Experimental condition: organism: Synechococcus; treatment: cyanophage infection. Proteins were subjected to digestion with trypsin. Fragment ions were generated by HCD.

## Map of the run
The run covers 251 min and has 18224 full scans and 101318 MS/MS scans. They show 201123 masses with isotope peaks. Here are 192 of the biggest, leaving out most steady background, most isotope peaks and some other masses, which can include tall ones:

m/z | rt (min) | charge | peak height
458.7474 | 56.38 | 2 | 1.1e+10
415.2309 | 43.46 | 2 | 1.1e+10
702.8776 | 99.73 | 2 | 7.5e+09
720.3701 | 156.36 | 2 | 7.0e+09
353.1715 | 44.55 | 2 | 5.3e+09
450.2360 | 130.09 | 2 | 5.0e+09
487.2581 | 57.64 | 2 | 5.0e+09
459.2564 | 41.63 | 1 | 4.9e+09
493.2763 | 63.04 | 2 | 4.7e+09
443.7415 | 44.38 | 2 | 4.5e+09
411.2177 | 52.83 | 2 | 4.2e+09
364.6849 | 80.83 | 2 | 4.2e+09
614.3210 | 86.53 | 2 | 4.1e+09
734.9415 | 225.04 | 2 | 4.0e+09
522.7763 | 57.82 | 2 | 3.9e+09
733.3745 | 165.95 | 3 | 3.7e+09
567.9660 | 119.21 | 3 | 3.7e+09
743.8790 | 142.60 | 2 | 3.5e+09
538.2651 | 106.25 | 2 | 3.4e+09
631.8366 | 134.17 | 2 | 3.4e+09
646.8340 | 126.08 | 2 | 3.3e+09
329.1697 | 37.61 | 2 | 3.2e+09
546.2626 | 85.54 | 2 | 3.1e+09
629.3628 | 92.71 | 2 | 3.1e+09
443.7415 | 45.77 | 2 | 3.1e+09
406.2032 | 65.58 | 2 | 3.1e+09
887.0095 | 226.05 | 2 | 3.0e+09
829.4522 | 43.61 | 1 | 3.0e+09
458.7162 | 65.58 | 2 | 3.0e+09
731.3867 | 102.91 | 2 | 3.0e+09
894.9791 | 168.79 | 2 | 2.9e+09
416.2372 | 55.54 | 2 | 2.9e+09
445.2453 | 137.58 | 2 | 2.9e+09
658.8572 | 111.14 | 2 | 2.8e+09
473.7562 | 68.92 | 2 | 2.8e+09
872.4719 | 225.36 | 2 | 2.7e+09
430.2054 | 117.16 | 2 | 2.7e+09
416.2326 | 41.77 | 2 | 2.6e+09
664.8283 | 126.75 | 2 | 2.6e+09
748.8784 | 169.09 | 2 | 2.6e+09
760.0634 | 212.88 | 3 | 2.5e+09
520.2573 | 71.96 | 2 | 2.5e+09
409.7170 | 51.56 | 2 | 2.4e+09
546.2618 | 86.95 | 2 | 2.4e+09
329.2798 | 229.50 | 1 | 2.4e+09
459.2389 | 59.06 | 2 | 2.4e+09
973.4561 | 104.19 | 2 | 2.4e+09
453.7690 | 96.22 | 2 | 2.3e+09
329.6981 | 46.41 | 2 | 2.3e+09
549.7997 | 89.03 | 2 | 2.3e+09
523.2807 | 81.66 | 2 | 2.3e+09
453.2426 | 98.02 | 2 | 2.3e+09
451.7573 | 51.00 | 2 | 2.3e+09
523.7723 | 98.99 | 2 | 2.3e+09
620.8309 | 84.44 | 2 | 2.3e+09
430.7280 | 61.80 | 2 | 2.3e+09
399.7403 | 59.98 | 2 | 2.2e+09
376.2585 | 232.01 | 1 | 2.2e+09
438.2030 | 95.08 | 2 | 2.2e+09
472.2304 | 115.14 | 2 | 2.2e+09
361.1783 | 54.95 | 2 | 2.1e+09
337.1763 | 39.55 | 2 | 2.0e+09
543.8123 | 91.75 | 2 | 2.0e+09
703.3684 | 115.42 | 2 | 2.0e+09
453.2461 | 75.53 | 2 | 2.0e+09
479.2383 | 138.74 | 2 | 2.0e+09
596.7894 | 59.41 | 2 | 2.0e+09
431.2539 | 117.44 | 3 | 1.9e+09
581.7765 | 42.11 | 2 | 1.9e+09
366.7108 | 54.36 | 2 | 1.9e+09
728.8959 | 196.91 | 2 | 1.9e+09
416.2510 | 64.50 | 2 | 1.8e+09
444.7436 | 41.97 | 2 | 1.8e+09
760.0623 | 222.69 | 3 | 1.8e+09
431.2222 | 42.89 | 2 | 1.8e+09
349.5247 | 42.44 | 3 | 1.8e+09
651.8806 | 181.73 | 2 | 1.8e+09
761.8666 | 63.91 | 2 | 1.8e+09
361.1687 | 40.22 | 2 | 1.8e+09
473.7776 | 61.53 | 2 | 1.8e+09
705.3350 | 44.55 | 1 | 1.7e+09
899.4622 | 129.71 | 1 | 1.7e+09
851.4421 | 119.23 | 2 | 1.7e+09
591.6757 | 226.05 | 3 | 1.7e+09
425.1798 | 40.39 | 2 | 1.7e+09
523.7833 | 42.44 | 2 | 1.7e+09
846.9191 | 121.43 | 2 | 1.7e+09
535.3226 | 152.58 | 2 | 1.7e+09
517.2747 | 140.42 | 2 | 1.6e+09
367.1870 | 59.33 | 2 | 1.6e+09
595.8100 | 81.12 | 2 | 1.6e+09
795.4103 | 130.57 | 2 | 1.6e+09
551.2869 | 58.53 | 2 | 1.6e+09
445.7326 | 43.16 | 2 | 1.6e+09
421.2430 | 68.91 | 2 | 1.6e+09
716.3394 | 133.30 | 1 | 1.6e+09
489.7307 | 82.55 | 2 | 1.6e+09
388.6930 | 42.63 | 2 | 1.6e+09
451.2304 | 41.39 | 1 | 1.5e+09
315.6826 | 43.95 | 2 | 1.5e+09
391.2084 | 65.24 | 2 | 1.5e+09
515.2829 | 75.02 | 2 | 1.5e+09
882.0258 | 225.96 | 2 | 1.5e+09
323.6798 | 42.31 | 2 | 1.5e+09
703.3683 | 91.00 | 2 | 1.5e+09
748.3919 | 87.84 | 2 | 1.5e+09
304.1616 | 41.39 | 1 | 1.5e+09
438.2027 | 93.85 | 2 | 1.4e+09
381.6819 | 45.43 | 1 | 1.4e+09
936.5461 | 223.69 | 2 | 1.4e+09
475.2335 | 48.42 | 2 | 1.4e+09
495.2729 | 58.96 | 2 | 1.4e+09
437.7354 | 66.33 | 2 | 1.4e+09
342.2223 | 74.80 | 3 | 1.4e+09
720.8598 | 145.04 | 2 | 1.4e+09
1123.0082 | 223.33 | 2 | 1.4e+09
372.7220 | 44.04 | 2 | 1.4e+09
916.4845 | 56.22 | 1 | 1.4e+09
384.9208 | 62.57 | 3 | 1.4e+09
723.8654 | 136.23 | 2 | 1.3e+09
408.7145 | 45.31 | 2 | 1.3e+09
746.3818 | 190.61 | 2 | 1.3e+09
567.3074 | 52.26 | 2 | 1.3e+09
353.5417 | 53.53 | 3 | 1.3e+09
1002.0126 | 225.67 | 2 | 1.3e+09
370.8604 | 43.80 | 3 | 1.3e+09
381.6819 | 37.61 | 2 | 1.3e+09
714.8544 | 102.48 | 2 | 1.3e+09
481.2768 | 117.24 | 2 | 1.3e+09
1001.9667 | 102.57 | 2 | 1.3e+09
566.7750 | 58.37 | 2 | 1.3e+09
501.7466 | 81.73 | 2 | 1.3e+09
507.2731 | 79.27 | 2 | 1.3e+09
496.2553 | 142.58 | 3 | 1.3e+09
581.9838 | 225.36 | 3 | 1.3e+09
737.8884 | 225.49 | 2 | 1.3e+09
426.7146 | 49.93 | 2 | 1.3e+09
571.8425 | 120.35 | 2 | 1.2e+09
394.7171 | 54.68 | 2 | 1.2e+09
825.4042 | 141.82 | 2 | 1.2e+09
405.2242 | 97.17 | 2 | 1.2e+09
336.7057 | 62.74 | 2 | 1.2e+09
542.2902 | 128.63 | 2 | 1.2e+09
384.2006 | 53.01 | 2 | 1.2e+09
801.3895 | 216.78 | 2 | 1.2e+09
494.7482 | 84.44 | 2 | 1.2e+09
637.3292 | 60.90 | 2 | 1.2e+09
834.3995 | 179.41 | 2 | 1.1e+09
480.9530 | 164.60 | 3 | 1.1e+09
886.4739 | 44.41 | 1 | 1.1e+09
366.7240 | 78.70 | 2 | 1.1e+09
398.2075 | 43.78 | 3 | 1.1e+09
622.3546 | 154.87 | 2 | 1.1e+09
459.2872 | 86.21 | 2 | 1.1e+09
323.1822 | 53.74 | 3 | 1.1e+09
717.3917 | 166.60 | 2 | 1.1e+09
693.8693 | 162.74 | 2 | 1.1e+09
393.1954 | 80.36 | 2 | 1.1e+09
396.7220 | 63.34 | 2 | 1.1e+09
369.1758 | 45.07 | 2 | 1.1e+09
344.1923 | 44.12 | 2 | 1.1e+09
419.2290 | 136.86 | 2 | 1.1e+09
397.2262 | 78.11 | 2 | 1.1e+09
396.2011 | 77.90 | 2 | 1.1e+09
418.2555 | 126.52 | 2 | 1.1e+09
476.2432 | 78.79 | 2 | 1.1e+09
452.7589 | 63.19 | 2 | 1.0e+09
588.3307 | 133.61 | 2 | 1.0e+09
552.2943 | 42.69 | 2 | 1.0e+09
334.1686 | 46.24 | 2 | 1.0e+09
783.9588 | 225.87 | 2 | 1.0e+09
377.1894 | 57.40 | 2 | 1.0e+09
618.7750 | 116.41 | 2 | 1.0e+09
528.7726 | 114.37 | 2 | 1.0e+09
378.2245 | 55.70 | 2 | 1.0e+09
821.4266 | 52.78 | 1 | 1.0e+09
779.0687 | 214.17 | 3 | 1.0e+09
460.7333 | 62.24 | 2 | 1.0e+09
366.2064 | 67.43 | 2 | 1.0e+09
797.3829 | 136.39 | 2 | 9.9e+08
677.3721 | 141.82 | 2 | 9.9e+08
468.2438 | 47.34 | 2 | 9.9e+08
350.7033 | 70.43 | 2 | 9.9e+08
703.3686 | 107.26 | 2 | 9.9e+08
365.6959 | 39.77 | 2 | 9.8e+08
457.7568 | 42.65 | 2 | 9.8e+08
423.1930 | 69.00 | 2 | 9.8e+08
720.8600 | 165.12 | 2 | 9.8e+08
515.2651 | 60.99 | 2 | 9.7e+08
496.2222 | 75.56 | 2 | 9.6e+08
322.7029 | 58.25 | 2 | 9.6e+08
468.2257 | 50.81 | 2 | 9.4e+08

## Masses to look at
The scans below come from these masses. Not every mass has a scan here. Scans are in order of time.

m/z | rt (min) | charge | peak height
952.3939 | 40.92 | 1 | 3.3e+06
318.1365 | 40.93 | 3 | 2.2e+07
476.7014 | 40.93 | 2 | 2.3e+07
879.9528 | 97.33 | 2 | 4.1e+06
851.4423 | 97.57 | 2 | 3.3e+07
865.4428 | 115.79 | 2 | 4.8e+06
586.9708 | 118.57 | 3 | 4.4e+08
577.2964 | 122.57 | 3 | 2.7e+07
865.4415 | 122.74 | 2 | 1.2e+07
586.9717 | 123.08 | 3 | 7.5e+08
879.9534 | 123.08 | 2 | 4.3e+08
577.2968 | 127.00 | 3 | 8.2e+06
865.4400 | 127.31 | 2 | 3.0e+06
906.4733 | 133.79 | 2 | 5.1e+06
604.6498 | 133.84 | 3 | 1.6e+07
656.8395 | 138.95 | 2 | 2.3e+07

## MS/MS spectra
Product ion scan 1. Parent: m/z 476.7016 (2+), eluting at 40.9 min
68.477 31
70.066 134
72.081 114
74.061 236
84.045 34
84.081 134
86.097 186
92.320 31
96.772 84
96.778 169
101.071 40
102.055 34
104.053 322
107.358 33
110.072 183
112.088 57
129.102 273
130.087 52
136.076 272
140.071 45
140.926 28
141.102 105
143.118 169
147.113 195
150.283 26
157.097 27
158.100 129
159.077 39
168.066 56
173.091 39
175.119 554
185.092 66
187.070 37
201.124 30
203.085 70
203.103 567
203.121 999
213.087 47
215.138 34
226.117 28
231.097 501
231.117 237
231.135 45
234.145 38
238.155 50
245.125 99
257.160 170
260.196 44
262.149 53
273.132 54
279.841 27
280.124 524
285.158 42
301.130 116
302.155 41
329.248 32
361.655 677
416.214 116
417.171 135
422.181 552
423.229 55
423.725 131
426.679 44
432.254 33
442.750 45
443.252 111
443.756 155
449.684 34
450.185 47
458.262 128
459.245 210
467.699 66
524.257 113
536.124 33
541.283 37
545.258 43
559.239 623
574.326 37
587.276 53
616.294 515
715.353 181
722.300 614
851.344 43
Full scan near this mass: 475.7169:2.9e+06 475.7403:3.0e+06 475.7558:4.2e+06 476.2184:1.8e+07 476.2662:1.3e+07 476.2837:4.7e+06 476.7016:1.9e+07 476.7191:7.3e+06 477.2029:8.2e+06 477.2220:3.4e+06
Candidate: TEYHC(cam)SR
Est. probability: 0.99
Other candidates: -
Fragment annotation: 74.061 [a1] | 84.045 [immonium E-H2O] | 102.055 [immonium E] | 110.072 [immonium H] | 112.088 [immonium R-NH3] | 136.076 [immonium Y] | 175.119 [y1] | 203.103 [a2] | 213.087 [b2-H2O] | 231.097 [b2] | 245.125 [y2-NH3] | 262.149 [y2] | 273.132 [YH-CO internal] | 280.124 [y4^2+] | 301.130 [YH internal] | 361.655 [y5^2+] | 417.171 [y6-H2O^2+] | 422.181 [y3] | 467.699 [parent-H2O^2+] | 559.239 [y4] | 722.300 [y5] | 851.344 [y6]

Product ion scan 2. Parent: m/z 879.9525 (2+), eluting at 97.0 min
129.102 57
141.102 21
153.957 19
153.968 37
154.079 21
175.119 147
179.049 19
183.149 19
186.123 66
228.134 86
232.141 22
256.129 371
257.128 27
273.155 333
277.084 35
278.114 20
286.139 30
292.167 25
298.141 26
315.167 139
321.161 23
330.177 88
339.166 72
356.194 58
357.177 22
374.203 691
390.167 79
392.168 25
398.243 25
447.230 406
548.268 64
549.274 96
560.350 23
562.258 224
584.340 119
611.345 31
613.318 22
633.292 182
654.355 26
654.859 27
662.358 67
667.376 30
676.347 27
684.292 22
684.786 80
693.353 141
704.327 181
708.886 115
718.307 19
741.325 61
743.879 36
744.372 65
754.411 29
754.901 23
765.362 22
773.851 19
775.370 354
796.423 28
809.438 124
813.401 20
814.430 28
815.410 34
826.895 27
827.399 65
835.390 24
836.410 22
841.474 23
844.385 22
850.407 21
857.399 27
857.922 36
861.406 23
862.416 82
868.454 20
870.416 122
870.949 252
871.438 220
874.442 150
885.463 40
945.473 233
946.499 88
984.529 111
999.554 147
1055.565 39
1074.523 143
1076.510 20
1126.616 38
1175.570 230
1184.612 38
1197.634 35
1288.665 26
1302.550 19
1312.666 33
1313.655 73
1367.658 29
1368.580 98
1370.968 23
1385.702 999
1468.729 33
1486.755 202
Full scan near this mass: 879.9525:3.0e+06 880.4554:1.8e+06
Candidate: SK(cam)TPLTEAVAAADSQGR
Est. probability: 0.40
Other candidates: (cam)-SKTPLTEAVAAADSQGR (prob. 0.25)
These differ only in where the modification sits.
Fragment annotation for the leading candidate: 175.119 [y1] | 232.141 [y2] | 256.129 [b2-NH3] | 273.155 [b2] | 356.194 [b3-H2O] | 357.177 [b3-NH3] | 374.203 [b3] | 447.230 [y4] | 562.258 [y5] | 584.340 [b5] | 633.292 [y6] | 667.376 [b6-H2O] | 693.353 [y14^2+] | 704.327 [y7] | 743.879 [y15^2+] | 775.370 [y8] | 796.423 [b7-H2O] | 814.430 [b7] | 857.399 [y9-NH3] | 868.454 [b8-NH3] | 870.949 [parent-H2O^2+] | 871.438 [parent-NH3^2+] | 874.442 [y9] | 885.463 [b8] | 945.473 [y10] | 984.529 [b9] | 1055.565 [b10] | 1074.523 [y11] | 1126.616 [b11] | 1175.570 [y12] | 1197.634 [b12] | 1288.665 [y13] | 1312.666 [b13] | 1385.702 [y14] | 1468.729 [y15-H2O] | 1486.755 [y15]

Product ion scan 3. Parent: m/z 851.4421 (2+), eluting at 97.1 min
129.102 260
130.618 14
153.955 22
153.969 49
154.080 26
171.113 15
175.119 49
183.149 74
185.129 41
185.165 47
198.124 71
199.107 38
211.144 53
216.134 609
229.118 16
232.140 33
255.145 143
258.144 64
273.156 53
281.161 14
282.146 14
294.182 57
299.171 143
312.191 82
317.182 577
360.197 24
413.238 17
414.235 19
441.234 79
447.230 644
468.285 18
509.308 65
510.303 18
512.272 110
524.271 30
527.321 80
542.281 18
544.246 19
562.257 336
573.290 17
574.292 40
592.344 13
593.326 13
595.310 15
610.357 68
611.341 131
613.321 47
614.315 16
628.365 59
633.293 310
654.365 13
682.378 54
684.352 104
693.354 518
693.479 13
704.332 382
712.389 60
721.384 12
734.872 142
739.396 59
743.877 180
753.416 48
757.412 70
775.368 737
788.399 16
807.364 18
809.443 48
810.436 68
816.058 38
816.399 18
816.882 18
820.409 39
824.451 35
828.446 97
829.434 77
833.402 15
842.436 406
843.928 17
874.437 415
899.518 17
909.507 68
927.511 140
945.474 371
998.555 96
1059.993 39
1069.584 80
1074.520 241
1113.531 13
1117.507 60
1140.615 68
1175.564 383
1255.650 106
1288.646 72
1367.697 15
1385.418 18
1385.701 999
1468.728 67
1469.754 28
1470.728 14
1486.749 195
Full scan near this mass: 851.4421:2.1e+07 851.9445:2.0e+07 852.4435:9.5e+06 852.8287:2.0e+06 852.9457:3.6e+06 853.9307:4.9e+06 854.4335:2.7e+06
Candidate: SKTPLTEAVAAADSQGR
Est. probability: 0.99
Other candidates: -
Fragment annotation: 171.113 [AV internal] | 175.119 [y1] | 183.149 [PL-CO internal] | 198.124 [b2-H2O] | 199.107 [b2-NH3] | 211.144 [PL internal] | 216.134 [b2] | 232.140 [y2] | 294.182 [TPL-H2O internal] | 299.171 [b3-H2O] | 312.191 [TPL internal] | 317.182 [b3] | 360.197 [y3] | 413.238 [TPLT internal] | 414.235 [b4] | 441.234 [PLTE internal] | 447.230 [y4] | 509.308 [b5-H2O] | 512.272 [PLTEA internal] | 527.321 [b5] | 544.246 [y5-H2O] | 562.257 [y5] | 610.357 [b6-H2O] | 611.341 [b6-NH3] | 628.365 [b6] | 633.293 [y6] | 684.352 [y14-H2O^2+] | 693.354 [y14^2+] | 704.332 [y7] | 734.872 [y15-H2O^2+] | 739.396 [b7-H2O] | 743.877 [y15^2+] | 757.412 [b7] | 775.368 [y8] | 810.436 [b8-H2O] | 828.446 [b8] | 842.436 [parent-H2O^2+] | 874.437 [y9] | 899.518 [a9] | 909.507 [b9-H2O] | 927.511 [b9] | 945.474 [y10] | 998.555 [b10] | 1069.584 [b11] | 1074.520 [y11] | 1140.615 [b12] | 1175.564 [y12] | 1255.650 [b13] | 1288.646 [y13] | 1367.697 [y14-H2O] | 1385.701 [y14] | 1468.728 [y15-H2O] | 1486.749 [y15]

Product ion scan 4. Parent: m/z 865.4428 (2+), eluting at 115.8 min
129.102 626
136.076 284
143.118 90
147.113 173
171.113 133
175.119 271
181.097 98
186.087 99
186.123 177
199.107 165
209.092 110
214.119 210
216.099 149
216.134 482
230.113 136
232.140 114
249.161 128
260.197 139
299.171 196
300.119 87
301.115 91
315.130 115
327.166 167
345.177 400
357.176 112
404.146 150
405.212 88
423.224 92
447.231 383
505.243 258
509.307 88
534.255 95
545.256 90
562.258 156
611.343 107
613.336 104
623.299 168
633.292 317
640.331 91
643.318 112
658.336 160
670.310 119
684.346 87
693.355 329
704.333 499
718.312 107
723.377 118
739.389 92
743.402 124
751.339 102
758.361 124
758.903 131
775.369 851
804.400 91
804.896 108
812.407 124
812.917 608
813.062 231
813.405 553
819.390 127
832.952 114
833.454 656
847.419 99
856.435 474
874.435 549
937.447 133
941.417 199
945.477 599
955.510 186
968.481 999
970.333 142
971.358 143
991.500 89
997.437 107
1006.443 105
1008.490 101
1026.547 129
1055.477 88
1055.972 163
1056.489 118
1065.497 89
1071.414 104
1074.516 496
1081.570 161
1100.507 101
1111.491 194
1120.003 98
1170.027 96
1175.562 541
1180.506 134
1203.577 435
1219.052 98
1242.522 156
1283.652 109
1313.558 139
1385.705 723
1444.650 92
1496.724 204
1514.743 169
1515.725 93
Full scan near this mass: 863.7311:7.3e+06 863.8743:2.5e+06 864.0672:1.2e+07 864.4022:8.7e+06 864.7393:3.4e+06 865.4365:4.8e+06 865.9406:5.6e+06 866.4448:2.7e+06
Compared with scan 3, the neutral mass is about 28.00 Da heavier. The peaks in common include scan 3's y7, y8, y9, y10, y11, y12, y14 and y14^2+. Moved by the same mass: that scan's b3 to 345.177, b8 to 856.435, b9 to 955.510, b10 to 1026.547, b13 to 1283.652.
Candidate: SKT(fo)PLTEAVAAADSQGR
Est. probability: 0.90
Other candidates: -
Fragment annotation: 143.118 [AV-CO internal] | 171.113 [AV internal] | 175.119 [y1] | 186.087 [QG internal] | 199.107 [b2-NH3] | 214.119 [AAA internal] | 216.099 [SQ internal] | 216.134 [b2] | 232.140 [y2] | 327.166 [b3-H2O] | 345.177 [b3] | 447.231 [y4] | 562.258 [y5] | 611.343 [PLTEAV internal] | 633.292 [y6] | 684.346 [y14-H2O^2+] | 693.355 [y14^2+] | 704.333 [y7] | 775.369 [y8] | 812.917 [y16-H2O^2+] | 813.405 [y16-NH3^2+] | 856.435 [b8] | 874.435 [y9] | 945.477 [y10] | 955.510 [b9] | 1026.547 [b10] | 1074.516 [y11] | 1175.562 [y12] | 1283.652 [b13] | 1385.705 [y14] | 1496.724 [y15-H2O] | 1514.743 [y15]

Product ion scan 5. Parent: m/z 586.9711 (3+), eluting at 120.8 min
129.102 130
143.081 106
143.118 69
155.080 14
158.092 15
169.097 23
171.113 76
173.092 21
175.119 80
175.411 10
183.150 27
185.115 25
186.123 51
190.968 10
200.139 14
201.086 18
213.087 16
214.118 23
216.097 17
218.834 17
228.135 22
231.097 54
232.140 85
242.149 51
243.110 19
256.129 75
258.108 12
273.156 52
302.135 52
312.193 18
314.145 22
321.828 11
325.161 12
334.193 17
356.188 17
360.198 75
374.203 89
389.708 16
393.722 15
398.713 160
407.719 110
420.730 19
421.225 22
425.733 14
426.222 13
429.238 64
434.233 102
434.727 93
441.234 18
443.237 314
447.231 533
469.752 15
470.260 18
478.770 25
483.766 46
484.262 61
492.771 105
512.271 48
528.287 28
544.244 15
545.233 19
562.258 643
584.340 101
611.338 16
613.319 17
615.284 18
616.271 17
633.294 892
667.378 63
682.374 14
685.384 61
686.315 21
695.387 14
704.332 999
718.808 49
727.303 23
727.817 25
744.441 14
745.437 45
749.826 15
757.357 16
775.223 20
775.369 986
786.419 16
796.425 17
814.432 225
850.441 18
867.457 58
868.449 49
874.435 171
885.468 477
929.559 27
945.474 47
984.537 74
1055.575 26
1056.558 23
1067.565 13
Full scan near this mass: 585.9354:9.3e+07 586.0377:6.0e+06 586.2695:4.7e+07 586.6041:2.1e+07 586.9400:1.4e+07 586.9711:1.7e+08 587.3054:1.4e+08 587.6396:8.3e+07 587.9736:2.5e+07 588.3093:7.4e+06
Candidate: (cam)-SKTPLTEAVAAADSQGR
Est. probability: 0.35
Other candidates: SK(cam)TPLTEAVAAADSQGR (prob. 0.30)
These differ only in where the modification sits.
Fragment annotation for the leading candidate: 143.081 [AA internal] | 143.118 [AV-CO internal] | 158.092 [y1-NH3] | 171.113 [AV internal] | 173.092 [EA-CO internal] | 175.119 [y1] | 201.086 [EA internal] | 213.087 [TE-H2O internal] | 214.118 [AAA internal] | 216.097 [SQ internal] | 231.097 [TE internal] | 232.140 [y2] | 242.149 [AVA internal] | 256.129 [b2-NH3] | 258.108 [AAD internal] | 273.156 [b2] | 302.135 [TEA internal] | 312.193 [TPL internal] | 334.193 [b6-H2O^2+] | 360.198 [y3] | 374.203 [b3] | 398.713 [b7-H2O^2+] | 407.719 [b7^2+] | 434.233 [b8-H2O^2+] | 434.727 [b8-NH3^2+] | 441.234 [PLTE internal] | 443.237 [b8^2+] | 447.231 [y4] | 483.766 [b9-H2O^2+] | 484.262 [b9-NH3^2+] | 492.771 [b9^2+] | 512.271 [PLTEA internal] | 528.287 [b10^2+] | 544.244 [y5-H2O] | 545.233 [y5-NH3] | 562.258 [y5] | 584.340 [b5] | 611.338 [PLTEAV internal] | 615.284 [y6-H2O] | 616.271 [y6-NH3] | 633.294 [y6] | 667.378 [b6-H2O] | 685.384 [b6] | 686.315 [y7-H2O] | 704.332 [y7] | 757.357 [y8-H2O] | 775.369 [y8] | 796.425 [b7-H2O] | 814.432 [b7] | 867.457 [b8-H2O] | 868.449 [b8-NH3] | 874.435 [y9] | 885.468 [b8] | 945.474 [y10] | 984.537 [b9] | 1055.575 [b10]

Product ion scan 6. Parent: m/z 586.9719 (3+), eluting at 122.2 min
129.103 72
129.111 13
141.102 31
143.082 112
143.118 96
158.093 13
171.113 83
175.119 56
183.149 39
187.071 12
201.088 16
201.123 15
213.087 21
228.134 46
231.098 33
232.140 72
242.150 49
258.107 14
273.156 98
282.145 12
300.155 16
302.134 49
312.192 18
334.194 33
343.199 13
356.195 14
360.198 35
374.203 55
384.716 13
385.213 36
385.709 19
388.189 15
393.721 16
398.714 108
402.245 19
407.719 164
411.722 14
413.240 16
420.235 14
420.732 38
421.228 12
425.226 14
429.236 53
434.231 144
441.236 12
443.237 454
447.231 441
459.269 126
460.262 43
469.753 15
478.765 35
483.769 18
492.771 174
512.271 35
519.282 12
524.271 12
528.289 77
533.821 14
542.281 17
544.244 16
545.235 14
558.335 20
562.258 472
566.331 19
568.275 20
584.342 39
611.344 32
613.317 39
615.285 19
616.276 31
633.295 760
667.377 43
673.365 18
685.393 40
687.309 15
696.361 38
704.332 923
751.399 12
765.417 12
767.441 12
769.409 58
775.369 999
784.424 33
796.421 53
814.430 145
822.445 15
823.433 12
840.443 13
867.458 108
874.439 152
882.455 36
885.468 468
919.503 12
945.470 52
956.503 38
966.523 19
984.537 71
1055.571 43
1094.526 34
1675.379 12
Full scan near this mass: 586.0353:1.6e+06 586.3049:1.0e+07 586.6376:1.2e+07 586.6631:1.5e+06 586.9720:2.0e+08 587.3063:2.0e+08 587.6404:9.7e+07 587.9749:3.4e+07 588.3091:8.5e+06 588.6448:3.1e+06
Candidate: (cam)-SKTPLTEAVAAADSQGR
Est. probability: 0.35
Other candidates: SK(cam)TPLTEAVAAADSQGR (prob. 0.30)
These differ only in where the modification sits.
Fragment annotation for the leading candidate: 143.082 [AA internal] | 143.118 [AV-CO internal] | 158.093 [y1-NH3] | 171.113 [AV internal] | 175.119 [y1] | 187.071 [AD internal] | 201.088 [EA internal] | 213.087 [TE-H2O internal] | 231.098 [TE internal] | 232.140 [y2] | 242.150 [AVA internal] | 258.107 [AAD internal] | 273.156 [b2] | 282.145 [EAV-H2O internal] | 300.155 [EAV internal] | 302.134 [TEA internal] | 312.192 [TPL internal] | 334.194 [b6-H2O^2+] | 343.199 [b6^2+] | 356.195 [b3-H2O] | 360.198 [y3] | 374.203 [b3] | 388.189 [y8^2+] | 398.714 [b7-H2O^2+] | 407.719 [b7^2+] | 413.240 [TPLT internal] | 434.231 [b8-H2O^2+] | 441.236 [PLTE internal] | 443.237 [b8^2+] | 447.231 [y4] | 483.769 [b9-H2O^2+] | 492.771 [b9^2+] | 512.271 [PLTEA internal] | 519.282 [b10-H2O^2+] | 528.289 [b10^2+] | 544.244 [y5-H2O] | 545.235 [y5-NH3] | 562.258 [y5] | 566.331 [b5-H2O] | 584.342 [b5] | 611.344 [PLTEAV internal] | 615.285 [y6-H2O] | 633.295 [y6] | 667.377 [b6-H2O] | 685.393 [b6] | 687.309 [y7-NH3] | 704.332 [y7] | 775.369 [y8] | 796.421 [b7-H2O] | 814.430 [b7] | 867.458 [b8-H2O] | 874.439 [y9] | 885.468 [b8] | 945.470 [y10] | 966.523 [b9-H2O] | 984.537 [b9] | 1055.571 [b10]

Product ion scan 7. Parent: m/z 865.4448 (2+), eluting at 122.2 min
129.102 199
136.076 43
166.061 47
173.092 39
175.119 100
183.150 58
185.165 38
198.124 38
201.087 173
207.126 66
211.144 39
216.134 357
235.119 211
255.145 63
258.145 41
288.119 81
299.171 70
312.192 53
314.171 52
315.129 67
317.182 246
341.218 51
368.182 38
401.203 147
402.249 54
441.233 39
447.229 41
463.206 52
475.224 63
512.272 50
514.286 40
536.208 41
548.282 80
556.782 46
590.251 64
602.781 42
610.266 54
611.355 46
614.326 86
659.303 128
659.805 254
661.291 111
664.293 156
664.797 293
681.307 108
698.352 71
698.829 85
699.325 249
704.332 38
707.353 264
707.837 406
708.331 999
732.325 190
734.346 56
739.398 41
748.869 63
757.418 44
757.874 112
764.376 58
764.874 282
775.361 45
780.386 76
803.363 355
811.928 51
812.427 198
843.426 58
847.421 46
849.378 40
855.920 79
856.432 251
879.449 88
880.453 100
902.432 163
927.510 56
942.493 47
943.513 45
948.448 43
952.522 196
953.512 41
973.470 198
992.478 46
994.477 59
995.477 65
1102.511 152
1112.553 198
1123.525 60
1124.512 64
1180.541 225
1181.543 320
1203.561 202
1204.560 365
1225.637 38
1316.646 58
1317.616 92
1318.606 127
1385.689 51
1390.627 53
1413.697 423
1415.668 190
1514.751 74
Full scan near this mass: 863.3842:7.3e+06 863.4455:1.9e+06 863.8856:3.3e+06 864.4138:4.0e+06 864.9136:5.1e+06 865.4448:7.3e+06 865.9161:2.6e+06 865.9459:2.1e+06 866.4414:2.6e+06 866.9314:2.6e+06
Same precursor as scan 4, but 6 min later. A modification may sit on another residue here, which would move the fragments between the two sites. The peaks in common include that scan's b2, y1 and y15.
Candidate: SKTPLTEAVAAADS(fo)QGR
Est. probability: 0.85
Other candidates: -
Fragment annotation: 175.119 [y1] | 198.124 [b2-H2O] | 216.134 [b2] | 299.171 [b3-H2O] | 312.192 [TPL internal] | 317.182 [b3] | 401.203 [TEAV internal] | 441.233 [PLTE internal] | 475.224 [y4] | 512.272 [PLTEA internal] | 590.251 [y5] | 661.291 [y6] | 698.352 [y14-H2O^2+] | 707.353 [y14^2+] | 732.325 [y7] | 739.398 [b7-H2O] | 748.869 [y15-H2O^2+] | 757.874 [y15^2+] | 803.363 [y8] | 856.432 [parent-H2O^2+] | 902.432 [y9] | 927.510 [b9] | 973.470 [y10] | 1102.511 [y11] | 1203.561 [y12] | 1316.646 [y13] | 1413.697 [y14] | 1514.751 [y15]

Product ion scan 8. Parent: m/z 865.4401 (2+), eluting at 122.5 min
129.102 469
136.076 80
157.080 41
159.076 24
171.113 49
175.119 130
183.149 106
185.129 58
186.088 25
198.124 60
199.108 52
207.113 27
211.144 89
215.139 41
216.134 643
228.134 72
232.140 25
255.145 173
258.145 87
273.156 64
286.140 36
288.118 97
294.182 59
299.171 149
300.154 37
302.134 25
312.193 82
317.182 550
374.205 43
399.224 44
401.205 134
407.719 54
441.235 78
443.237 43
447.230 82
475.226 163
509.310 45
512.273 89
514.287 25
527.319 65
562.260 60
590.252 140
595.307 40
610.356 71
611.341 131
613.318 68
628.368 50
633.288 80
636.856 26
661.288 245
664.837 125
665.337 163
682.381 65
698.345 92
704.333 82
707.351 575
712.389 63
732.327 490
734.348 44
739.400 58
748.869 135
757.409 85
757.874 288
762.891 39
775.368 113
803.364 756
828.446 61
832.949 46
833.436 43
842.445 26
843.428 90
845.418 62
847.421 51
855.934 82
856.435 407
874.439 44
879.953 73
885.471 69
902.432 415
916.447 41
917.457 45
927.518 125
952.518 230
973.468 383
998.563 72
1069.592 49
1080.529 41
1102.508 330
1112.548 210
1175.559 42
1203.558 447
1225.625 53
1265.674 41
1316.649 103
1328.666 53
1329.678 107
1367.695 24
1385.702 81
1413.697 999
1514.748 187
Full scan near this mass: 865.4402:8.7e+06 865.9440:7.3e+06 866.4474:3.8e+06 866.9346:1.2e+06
The same precursor as scan 4, but 7 min later. A modification may sit on another residue here, which would move the fragments between the two sites. Recurring here: scan 4's b2, y1, y2 and y15.
Candidate: SKTPLTEAVAAADS(fo)QGR
Est. probability: 0.85
Other candidates: -
Fragment annotation: 171.113 [AV internal] | 175.119 [y1] | 183.149 [PL-CO internal] | 186.088 [QG internal] | 198.124 [b2-H2O] | 199.108 [b2-NH3] | 211.144 [PL internal] | 215.139 [LT internal] | 216.134 [b2] | 232.140 [y2] | 294.182 [TPL-H2O internal] | 299.171 [b3-H2O] | 300.154 [b3-NH3] | 302.134 [TEA internal] | 312.193 [TPL internal] | 317.182 [b3] | 401.205 [TEAV internal] | 441.235 [PLTE internal] | 475.226 [y4] | 509.310 [b5-H2O] | 512.273 [PLTEA internal] | 527.319 [b5] | 590.252 [y5] | 610.356 [b6-H2O] | 611.341 [b6-NH3] | 628.368 [b6] | 661.288 [y6] | 698.345 [y14-H2O^2+] | 707.351 [y14^2+] | 732.327 [y7] | 739.400 [b7-H2O] | 748.869 [y15-H2O^2+] | 757.409 [b7] | 757.874 [y15^2+] | 803.364 [y8] | 828.446 [b8] | 856.435 [parent-H2O^2+] | 902.432 [y9] | 927.518 [b9] | 973.468 [y10] | 1069.592 [b11] | 1102.508 [y11] | 1203.558 [y12] | 1316.649 [y13] | 1413.697 [y14] | 1514.748 [y15]

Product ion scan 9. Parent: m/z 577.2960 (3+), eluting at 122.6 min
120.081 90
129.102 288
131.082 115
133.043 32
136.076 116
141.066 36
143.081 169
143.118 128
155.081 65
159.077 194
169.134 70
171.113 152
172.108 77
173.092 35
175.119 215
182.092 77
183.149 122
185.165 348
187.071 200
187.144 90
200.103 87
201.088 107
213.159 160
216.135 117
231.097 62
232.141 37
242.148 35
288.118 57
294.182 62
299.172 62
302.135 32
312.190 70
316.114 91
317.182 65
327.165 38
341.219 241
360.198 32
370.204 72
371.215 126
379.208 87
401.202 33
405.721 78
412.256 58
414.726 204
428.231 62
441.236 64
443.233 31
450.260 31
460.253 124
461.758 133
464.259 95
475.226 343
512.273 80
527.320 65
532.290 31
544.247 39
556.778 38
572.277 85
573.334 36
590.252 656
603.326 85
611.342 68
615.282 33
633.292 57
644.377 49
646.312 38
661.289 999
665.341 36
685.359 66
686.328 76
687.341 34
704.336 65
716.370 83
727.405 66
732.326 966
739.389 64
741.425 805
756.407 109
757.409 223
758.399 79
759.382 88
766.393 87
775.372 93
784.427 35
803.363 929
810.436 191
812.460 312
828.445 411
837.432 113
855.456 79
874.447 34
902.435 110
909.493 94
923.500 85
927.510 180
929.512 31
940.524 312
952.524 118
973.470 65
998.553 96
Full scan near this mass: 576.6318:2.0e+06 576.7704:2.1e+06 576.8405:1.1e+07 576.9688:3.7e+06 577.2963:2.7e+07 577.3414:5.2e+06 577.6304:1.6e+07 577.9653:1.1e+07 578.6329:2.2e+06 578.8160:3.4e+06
Same neutral mass as scan 8, at another charge and at about the same time. Shared peaks include that scan's y2, y4, y5, y6, y7, y8, y9 and y10.
Candidate: SKTPLTEAVAAADS(fo)QGR
Est. probability: 0.90
Other candidates: -
Fragment annotation: 143.081 [AA internal] | 143.118 [AV-CO internal] | 159.077 [AD-CO internal] | 171.113 [AV internal] | 173.092 [EA-CO internal] | 175.119 [y1] | 187.071 [AD internal] | 201.088 [EA internal] | 216.135 [b2] | 231.097 [TE internal] | 232.141 [y2] | 242.148 [AVA internal] | 294.182 [TPL-H2O internal] | 299.172 [b3-H2O] | 302.135 [TEA internal] | 312.190 [TPL internal] | 317.182 [b3] | 360.198 [y3] | 370.204 [b7-H2O^2+] | 379.208 [b7^2+] | 401.202 [TEAV internal] | 405.721 [b8-H2O^2+] | 414.726 [b8^2+] | 441.236 [PLTE internal] | 464.259 [b9^2+] | 475.226 [y4] | 512.273 [PLTEA internal] | 527.320 [b5] | 590.252 [y5] | 611.342 [b6-NH3] | 661.289 [y6] | 732.326 [y7] | 757.409 [b7] | 803.363 [y8] | 810.436 [b8-H2O] | 828.445 [b8] | 902.435 [y9] | 927.510 [b9] | 973.470 [y10] | 998.553 [b10]

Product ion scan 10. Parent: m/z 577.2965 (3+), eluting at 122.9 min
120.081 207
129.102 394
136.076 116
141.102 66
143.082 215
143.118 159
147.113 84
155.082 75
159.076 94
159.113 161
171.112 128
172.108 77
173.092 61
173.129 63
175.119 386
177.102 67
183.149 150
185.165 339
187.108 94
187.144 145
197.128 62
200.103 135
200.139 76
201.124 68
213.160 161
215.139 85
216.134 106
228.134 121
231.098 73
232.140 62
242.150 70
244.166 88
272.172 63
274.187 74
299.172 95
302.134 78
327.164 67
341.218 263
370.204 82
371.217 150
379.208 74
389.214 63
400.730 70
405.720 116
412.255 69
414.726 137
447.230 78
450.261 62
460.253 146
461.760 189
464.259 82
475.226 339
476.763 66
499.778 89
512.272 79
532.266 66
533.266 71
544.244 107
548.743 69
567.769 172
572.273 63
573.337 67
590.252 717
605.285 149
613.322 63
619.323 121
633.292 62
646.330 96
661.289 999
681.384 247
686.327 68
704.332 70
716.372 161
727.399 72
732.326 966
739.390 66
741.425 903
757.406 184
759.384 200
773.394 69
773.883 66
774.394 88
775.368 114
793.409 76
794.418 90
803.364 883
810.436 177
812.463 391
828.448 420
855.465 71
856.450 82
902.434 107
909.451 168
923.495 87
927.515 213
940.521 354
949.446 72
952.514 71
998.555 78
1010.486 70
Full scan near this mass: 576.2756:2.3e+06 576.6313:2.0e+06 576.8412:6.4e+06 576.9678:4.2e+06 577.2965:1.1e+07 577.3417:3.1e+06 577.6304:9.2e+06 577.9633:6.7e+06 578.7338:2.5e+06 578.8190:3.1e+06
The same precursor as scan 9 and at about the same time. Recurring here: scan 9's y1, y2, y4, y5, y6, y7, y8 and y9.
Candidate: SKTPLTEAVAAADS(fo)QGR
Est. probability: 0.85
Other candidates: -
Fragment annotation: 143.082 [AA internal] | 143.118 [AV-CO internal] | 171.112 [AV internal] | 175.119 [y1] | 187.144 [LT-CO internal] | 197.128 [LT-H2O internal] | 215.139 [LT internal] | 216.134 [b2] | 231.098 [TE internal] | 232.140 [y2] | 242.150 [AVA internal] | 299.172 [b3-H2O] | 302.134 [TEA internal] | 370.204 [b7-H2O^2+] | 379.208 [b7^2+] | 405.720 [b8-H2O^2+] | 414.726 [b8^2+] | 464.259 [b9^2+] | 475.226 [y4] | 499.778 [b10^2+] | 512.272 [PLTEA internal] | 590.252 [y5] | 619.323 [b13-H2O^2+] | 661.289 [y6] | 732.326 [y7] | 757.406 [b7] | 803.364 [y8] | 810.436 [b8-H2O] | 828.448 [b8] | 902.434 [y9] | 927.515 [b9] | 998.555 [b10]

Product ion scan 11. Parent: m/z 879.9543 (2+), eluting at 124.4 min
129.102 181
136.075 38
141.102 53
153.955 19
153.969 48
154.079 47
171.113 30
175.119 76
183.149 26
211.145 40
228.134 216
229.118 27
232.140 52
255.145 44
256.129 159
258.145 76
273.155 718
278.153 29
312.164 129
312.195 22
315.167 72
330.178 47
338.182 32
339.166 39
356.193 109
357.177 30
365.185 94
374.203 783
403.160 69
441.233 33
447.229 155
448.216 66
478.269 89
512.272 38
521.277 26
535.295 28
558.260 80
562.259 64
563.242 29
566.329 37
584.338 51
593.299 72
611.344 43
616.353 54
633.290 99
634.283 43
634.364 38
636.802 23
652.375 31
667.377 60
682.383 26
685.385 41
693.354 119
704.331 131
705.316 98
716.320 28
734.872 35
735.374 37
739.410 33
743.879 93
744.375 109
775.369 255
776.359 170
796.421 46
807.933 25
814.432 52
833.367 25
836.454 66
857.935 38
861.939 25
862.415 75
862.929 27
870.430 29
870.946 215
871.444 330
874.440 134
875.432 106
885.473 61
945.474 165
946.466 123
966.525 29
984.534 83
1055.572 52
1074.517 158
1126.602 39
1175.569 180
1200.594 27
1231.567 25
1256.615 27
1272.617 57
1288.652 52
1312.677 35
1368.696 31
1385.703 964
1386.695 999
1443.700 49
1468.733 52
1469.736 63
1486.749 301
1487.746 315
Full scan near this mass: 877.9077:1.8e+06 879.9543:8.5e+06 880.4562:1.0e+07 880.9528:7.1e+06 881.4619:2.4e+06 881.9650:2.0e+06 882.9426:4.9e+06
Against scan 3, this peptide measures about 57.02 Da heavier. The peaks in common include that scan's y10, y11, y12, y13, y14, y14^2+, y15 and y15^2+. Shifted by that mass: scan 3's b2 to 273.155, b3 to 374.203, b5 to 584.338, b6 to 685.385, b7 to 814.432.
Candidate: (cam)-SKTPLTEAVAAADSQGR
Est. probability: 0.60
Other candidates: SK(cam)TPLTEAVAAADSQGR (prob. 0.20)
These differ only in where the modification sits.
Fragment annotation for the leading candidate: 171.113 [AV internal] | 175.119 [y1] | 183.149 [PL-CO internal] | 211.145 [PL internal] | 232.140 [y2] | 255.145 [b2-H2O] | 256.129 [b2-NH3] | 273.155 [b2] | 356.193 [b3-H2O] | 357.177 [b3-NH3] | 374.203 [b3] | 441.233 [PLTE internal] | 447.229 [y4] | 512.272 [PLTEA internal] | 562.259 [y5] | 566.329 [b5-H2O] | 584.338 [b5] | 611.344 [PLTEAV internal] | 633.290 [y6] | 667.377 [b6-H2O] | 685.385 [b6] | 693.354 [y14^2+] | 704.331 [y7] | 734.872 [y15-H2O^2+] | 735.374 [y15-NH3^2+] | 743.879 [y15^2+] | 744.375 [y15^2+ isotope] | 775.369 [y8] | 796.421 [b7-H2O] | 807.933 [y16^2+] | 814.432 [b7] | 870.946 [parent-H2O^2+] | 871.444 [parent-NH3^2+] | 874.440 [y9] | 885.473 [b8] | 945.474 [y10] | 966.525 [b9-H2O] | 984.534 [b9] | 1055.572 [b10] | 1074.517 [y11] | 1126.602 [b11] | 1175.569 [y12] | 1288.652 [y13] | 1312.677 [b13] | 1385.703 [y14] | 1386.695 [y14 isotope] | 1468.733 [y15-H2O] | 1469.736 [y15-NH3] | 1486.749 [y15] | 1487.746 [y15 isotope]

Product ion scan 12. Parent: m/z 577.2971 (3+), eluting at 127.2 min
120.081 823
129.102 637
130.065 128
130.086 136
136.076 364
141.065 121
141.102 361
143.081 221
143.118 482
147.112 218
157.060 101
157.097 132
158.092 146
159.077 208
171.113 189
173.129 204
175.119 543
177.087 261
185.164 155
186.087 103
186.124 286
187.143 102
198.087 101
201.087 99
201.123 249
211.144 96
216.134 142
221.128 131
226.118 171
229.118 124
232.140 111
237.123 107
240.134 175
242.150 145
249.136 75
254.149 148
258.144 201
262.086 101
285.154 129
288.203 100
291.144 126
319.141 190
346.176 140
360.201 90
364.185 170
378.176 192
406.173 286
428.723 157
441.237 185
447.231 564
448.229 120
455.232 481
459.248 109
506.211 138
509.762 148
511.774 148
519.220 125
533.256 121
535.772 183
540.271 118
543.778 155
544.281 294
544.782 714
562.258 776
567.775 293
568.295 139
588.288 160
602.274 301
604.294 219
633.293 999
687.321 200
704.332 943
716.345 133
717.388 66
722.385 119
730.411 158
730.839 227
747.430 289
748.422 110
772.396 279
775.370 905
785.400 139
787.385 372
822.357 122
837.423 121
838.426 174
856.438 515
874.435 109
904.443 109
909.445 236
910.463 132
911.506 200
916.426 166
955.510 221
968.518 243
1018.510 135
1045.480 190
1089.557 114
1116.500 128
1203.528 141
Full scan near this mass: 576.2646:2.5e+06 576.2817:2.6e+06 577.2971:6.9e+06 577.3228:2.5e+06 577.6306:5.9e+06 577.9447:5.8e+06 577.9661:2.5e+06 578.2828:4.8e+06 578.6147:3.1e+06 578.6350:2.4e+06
Candidate: SKT(fo)PLTEAVAAADSQGR
Est. probability: 0.35
Other candidates: S(fo)KTPLTEAVAAADSQGR (prob. 0.25); SKTPLT(fo)EAVAAADSQGR (prob. 0.20)
These differ only in where the modification sits.
Fragment annotation for the leading candidate: 158.092 [y1-NH3] | 175.119 [y1] | 216.134 [b2] | 232.140 [y2] | 242.150 [AVA internal] | 360.201 [y3] | 428.723 [b8^2+] | 441.237 [T(fo)PLT internal] | 447.231 [y4] | 562.258 [y5] | 588.288 [y12^2+] | 633.293 [y6] | 704.332 [y7] | 775.370 [y8] | 785.400 [b7] | 838.426 [b8-H2O] | 856.438 [b8] | 874.435 [y9] | 955.510 [b9]

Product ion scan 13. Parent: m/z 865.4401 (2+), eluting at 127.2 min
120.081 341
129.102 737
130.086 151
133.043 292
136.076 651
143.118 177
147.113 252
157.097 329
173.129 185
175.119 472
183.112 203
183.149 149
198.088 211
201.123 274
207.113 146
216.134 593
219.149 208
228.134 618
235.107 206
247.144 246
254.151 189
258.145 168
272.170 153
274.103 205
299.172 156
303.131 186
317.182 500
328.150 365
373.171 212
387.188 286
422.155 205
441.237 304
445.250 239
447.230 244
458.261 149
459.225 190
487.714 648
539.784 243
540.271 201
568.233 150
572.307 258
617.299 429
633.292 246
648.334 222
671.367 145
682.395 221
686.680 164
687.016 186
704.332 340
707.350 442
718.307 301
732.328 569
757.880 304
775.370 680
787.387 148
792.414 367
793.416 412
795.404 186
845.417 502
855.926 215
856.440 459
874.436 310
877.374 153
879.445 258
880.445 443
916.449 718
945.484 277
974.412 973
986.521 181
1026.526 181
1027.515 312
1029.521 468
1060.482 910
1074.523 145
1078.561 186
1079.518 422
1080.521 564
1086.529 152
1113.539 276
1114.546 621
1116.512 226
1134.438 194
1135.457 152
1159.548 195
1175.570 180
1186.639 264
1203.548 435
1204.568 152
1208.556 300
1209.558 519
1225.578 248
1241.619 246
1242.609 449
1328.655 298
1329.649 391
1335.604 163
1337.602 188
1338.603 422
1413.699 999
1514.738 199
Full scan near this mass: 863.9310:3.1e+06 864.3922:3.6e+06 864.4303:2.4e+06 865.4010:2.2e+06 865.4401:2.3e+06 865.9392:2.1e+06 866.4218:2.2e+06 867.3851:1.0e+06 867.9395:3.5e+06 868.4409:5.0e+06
Same precursor as scan 8, but 5 min later. A modification may sit on another residue here, which would move the fragments between the two sites. Shared peaks include that scan's b2, b3, y1, y12, y14, y14^2+, y15 and y15^2+.
Candidate: SKTPLT(fo)EAVAAADSQGR
Est. probability: 0.90
Other candidates: -
Fragment annotation: 175.119 [y1] | 216.134 [b2] | 274.103 [ADS internal] | 299.172 [b3-H2O] | 317.182 [b3] | 441.237 [TPLT(fo) internal] | 447.230 [y4] | 633.292 [y6] | 704.332 [y7] | 707.350 [y14^2+] | 757.880 [y15^2+] | 775.370 [y8] | 856.440 [b8] | 874.436 [y9] | 945.484 [y10] | 1074.523 [y11] | 1203.548 [y12] | 1413.699 [y14] | 1514.738 [y15]

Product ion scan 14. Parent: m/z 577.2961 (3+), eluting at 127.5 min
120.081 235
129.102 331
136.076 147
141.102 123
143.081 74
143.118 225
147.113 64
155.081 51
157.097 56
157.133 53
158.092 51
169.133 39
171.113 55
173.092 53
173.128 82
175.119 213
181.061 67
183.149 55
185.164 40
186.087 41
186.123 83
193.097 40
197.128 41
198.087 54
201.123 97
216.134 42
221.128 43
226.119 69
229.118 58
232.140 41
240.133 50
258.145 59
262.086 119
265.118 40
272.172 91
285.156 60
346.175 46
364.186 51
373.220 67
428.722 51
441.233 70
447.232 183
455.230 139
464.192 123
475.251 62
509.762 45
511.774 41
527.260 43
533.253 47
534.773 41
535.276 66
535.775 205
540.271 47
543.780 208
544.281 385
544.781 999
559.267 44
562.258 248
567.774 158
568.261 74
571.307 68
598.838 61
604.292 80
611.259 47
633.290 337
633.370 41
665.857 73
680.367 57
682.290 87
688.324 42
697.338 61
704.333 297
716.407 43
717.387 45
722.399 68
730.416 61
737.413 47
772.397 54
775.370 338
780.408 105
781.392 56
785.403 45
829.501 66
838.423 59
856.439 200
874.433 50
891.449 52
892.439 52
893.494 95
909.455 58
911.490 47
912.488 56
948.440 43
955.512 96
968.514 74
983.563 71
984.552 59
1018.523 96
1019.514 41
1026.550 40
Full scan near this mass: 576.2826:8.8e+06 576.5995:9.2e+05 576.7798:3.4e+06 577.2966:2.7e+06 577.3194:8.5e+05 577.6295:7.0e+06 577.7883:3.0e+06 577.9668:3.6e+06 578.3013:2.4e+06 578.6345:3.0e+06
Candidate: SKT(fo)PLTEAVAAADSQGR
Est. probability: 0.35
Other candidates: SKTPLT(fo)EAVAAADSQGR (prob. 0.25); S(fo)KTPLTEAVAAADSQGR (prob. 0.25)
These differ only in where the modification sits.
Fragment annotation for the leading candidate: 158.092 [y1-NH3] | 173.092 [b3^2+] | 175.119 [y1] | 216.134 [b2] | 232.140 [y2] | 428.722 [b8^2+] | 441.233 [T(fo)PLT internal] | 447.232 [y4] | 562.258 [y5] | 633.290 [y6] | 704.333 [y7] | 775.370 [y8] | 785.403 [b7] | 838.423 [b8-H2O] | 856.439 [b8] | 874.433 [y9] | 955.512 [b9] | 1026.550 [b10]

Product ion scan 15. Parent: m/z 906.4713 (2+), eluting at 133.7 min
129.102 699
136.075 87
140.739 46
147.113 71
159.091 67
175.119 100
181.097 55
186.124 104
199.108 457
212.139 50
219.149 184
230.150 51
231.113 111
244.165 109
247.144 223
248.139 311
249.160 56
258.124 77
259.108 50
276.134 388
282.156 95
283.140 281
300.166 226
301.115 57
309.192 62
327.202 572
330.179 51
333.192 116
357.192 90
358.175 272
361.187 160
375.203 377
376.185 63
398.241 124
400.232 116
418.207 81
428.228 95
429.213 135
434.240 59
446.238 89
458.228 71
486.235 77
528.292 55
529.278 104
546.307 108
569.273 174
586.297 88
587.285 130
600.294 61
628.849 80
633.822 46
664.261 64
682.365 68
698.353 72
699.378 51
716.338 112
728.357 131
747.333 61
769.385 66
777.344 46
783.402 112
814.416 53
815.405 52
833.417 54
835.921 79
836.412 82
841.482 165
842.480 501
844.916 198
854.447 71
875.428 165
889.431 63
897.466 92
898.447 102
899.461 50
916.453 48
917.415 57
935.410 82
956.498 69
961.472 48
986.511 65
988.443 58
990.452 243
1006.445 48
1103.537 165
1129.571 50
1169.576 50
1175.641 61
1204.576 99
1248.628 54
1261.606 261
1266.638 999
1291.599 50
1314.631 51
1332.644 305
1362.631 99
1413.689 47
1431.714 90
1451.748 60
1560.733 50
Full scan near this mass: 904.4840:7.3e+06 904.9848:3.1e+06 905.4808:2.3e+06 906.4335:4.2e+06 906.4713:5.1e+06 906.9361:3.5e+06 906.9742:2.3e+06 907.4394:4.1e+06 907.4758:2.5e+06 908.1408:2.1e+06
Candidate: FVNGKPSALEATYTWK
Est. probability: 0.99
Other candidates: -
Fragment annotation: 129.102 [y1-H2O] | 136.075 [immonium Y] | 147.113 [y1] | 159.091 [immonium W] | 219.149 [a2] | 247.144 [b2] | 300.166 [NGK internal] | 333.192 [y2] | 361.187 [b3] | 418.207 [b4] | 434.240 [y3] | 528.292 [b5-H2O] | 529.278 [b5-NH3] | 546.307 [b5] | 633.822 [y11^2+] | 698.353 [y5] | 769.385 [y6] | 783.402 [y14^2+] | 833.417 [b15^2+] | 897.466 [parent-H2O^2+] | 1169.576 [y10] | 1248.628 [y11-H2O] | 1266.638 [y11] | 1451.748 [y13]

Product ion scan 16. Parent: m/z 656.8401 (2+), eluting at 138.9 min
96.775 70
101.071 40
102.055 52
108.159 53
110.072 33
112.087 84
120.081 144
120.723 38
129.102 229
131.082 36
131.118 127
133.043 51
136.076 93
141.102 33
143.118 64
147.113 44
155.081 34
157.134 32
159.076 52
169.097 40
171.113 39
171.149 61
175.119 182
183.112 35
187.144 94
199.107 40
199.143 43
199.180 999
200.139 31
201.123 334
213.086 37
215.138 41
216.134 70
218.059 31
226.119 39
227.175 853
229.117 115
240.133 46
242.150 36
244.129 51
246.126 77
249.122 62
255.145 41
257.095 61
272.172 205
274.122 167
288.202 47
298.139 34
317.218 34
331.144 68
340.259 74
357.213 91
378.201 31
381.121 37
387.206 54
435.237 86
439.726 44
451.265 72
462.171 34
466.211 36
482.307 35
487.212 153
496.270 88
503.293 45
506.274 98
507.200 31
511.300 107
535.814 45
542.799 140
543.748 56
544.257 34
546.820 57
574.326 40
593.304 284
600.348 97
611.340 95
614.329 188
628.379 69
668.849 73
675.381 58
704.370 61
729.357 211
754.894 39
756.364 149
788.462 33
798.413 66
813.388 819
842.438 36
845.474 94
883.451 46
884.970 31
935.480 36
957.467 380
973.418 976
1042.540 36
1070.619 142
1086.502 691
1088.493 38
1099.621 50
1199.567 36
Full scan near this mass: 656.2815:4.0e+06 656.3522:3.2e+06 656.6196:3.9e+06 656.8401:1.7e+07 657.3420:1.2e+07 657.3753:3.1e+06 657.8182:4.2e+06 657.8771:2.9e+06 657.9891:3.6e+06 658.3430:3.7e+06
Candidate: LIIC(cam)GYSAYPR
Est. probability: 0.99
Other candidates: -
Fragment annotation: 112.087 [immonium R-NH3] | 131.082 [SA-CO internal] | 133.043 [immonium C(cam)] | 136.076 [immonium Y] | 159.076 [SA internal] | 175.119 [y1] | 199.180 [a2] | 218.059 [C(cam)G internal] | 227.175 [b2] | 246.126 [IC(cam)-CO internal] | 255.145 [y2-NH3] | 272.172 [y2] | 274.122 [IC(cam) internal] | 331.144 [IC(cam)G internal] | 340.259 [b3] | 381.121 [C(cam)GY internal] | 387.206 [IIC(cam) internal] | 435.237 [y3] | 487.212 [y8^2+] | 506.274 [y4] | 593.304 [y5] | 756.364 [y6] | 813.388 [y7] | 973.418 [y8] | 1086.502 [y9]

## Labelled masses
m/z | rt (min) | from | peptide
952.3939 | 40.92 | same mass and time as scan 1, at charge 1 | TEYHC(cam)SR
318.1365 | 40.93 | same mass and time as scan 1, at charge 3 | TEYHC(cam)SR
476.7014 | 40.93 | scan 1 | TEYHC(cam)SR
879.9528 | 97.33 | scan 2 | SK(cam)TPLTEAVAAADSQGR (only a guess)
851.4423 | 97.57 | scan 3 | SKTPLTEAVAAADSQGR
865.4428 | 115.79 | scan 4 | SKT(fo)PLTEAVAAADSQGR
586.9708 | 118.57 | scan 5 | (cam)-SKTPLTEAVAAADSQGR (only a guess)
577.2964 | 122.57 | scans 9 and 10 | SKTPLTEAVAAADS(fo)QGR
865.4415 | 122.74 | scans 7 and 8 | SKTPLTEAVAAADS(fo)QGR
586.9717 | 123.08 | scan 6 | (cam)-SKTPLTEAVAAADSQGR (only a guess)
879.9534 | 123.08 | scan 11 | (cam)-SKTPLTEAVAAADSQGR (uncertain)
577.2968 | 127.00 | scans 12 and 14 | SKT(fo)PLTEAVAAADSQGR (site uncertain)
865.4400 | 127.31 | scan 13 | SKTPLT(fo)EAVAAADSQGR
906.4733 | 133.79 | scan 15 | FVNGKPSALEATYTWK
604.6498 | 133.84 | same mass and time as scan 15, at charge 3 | FVNGKPSALEATYTWK
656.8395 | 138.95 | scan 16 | LIIC(cam)GYSAYPR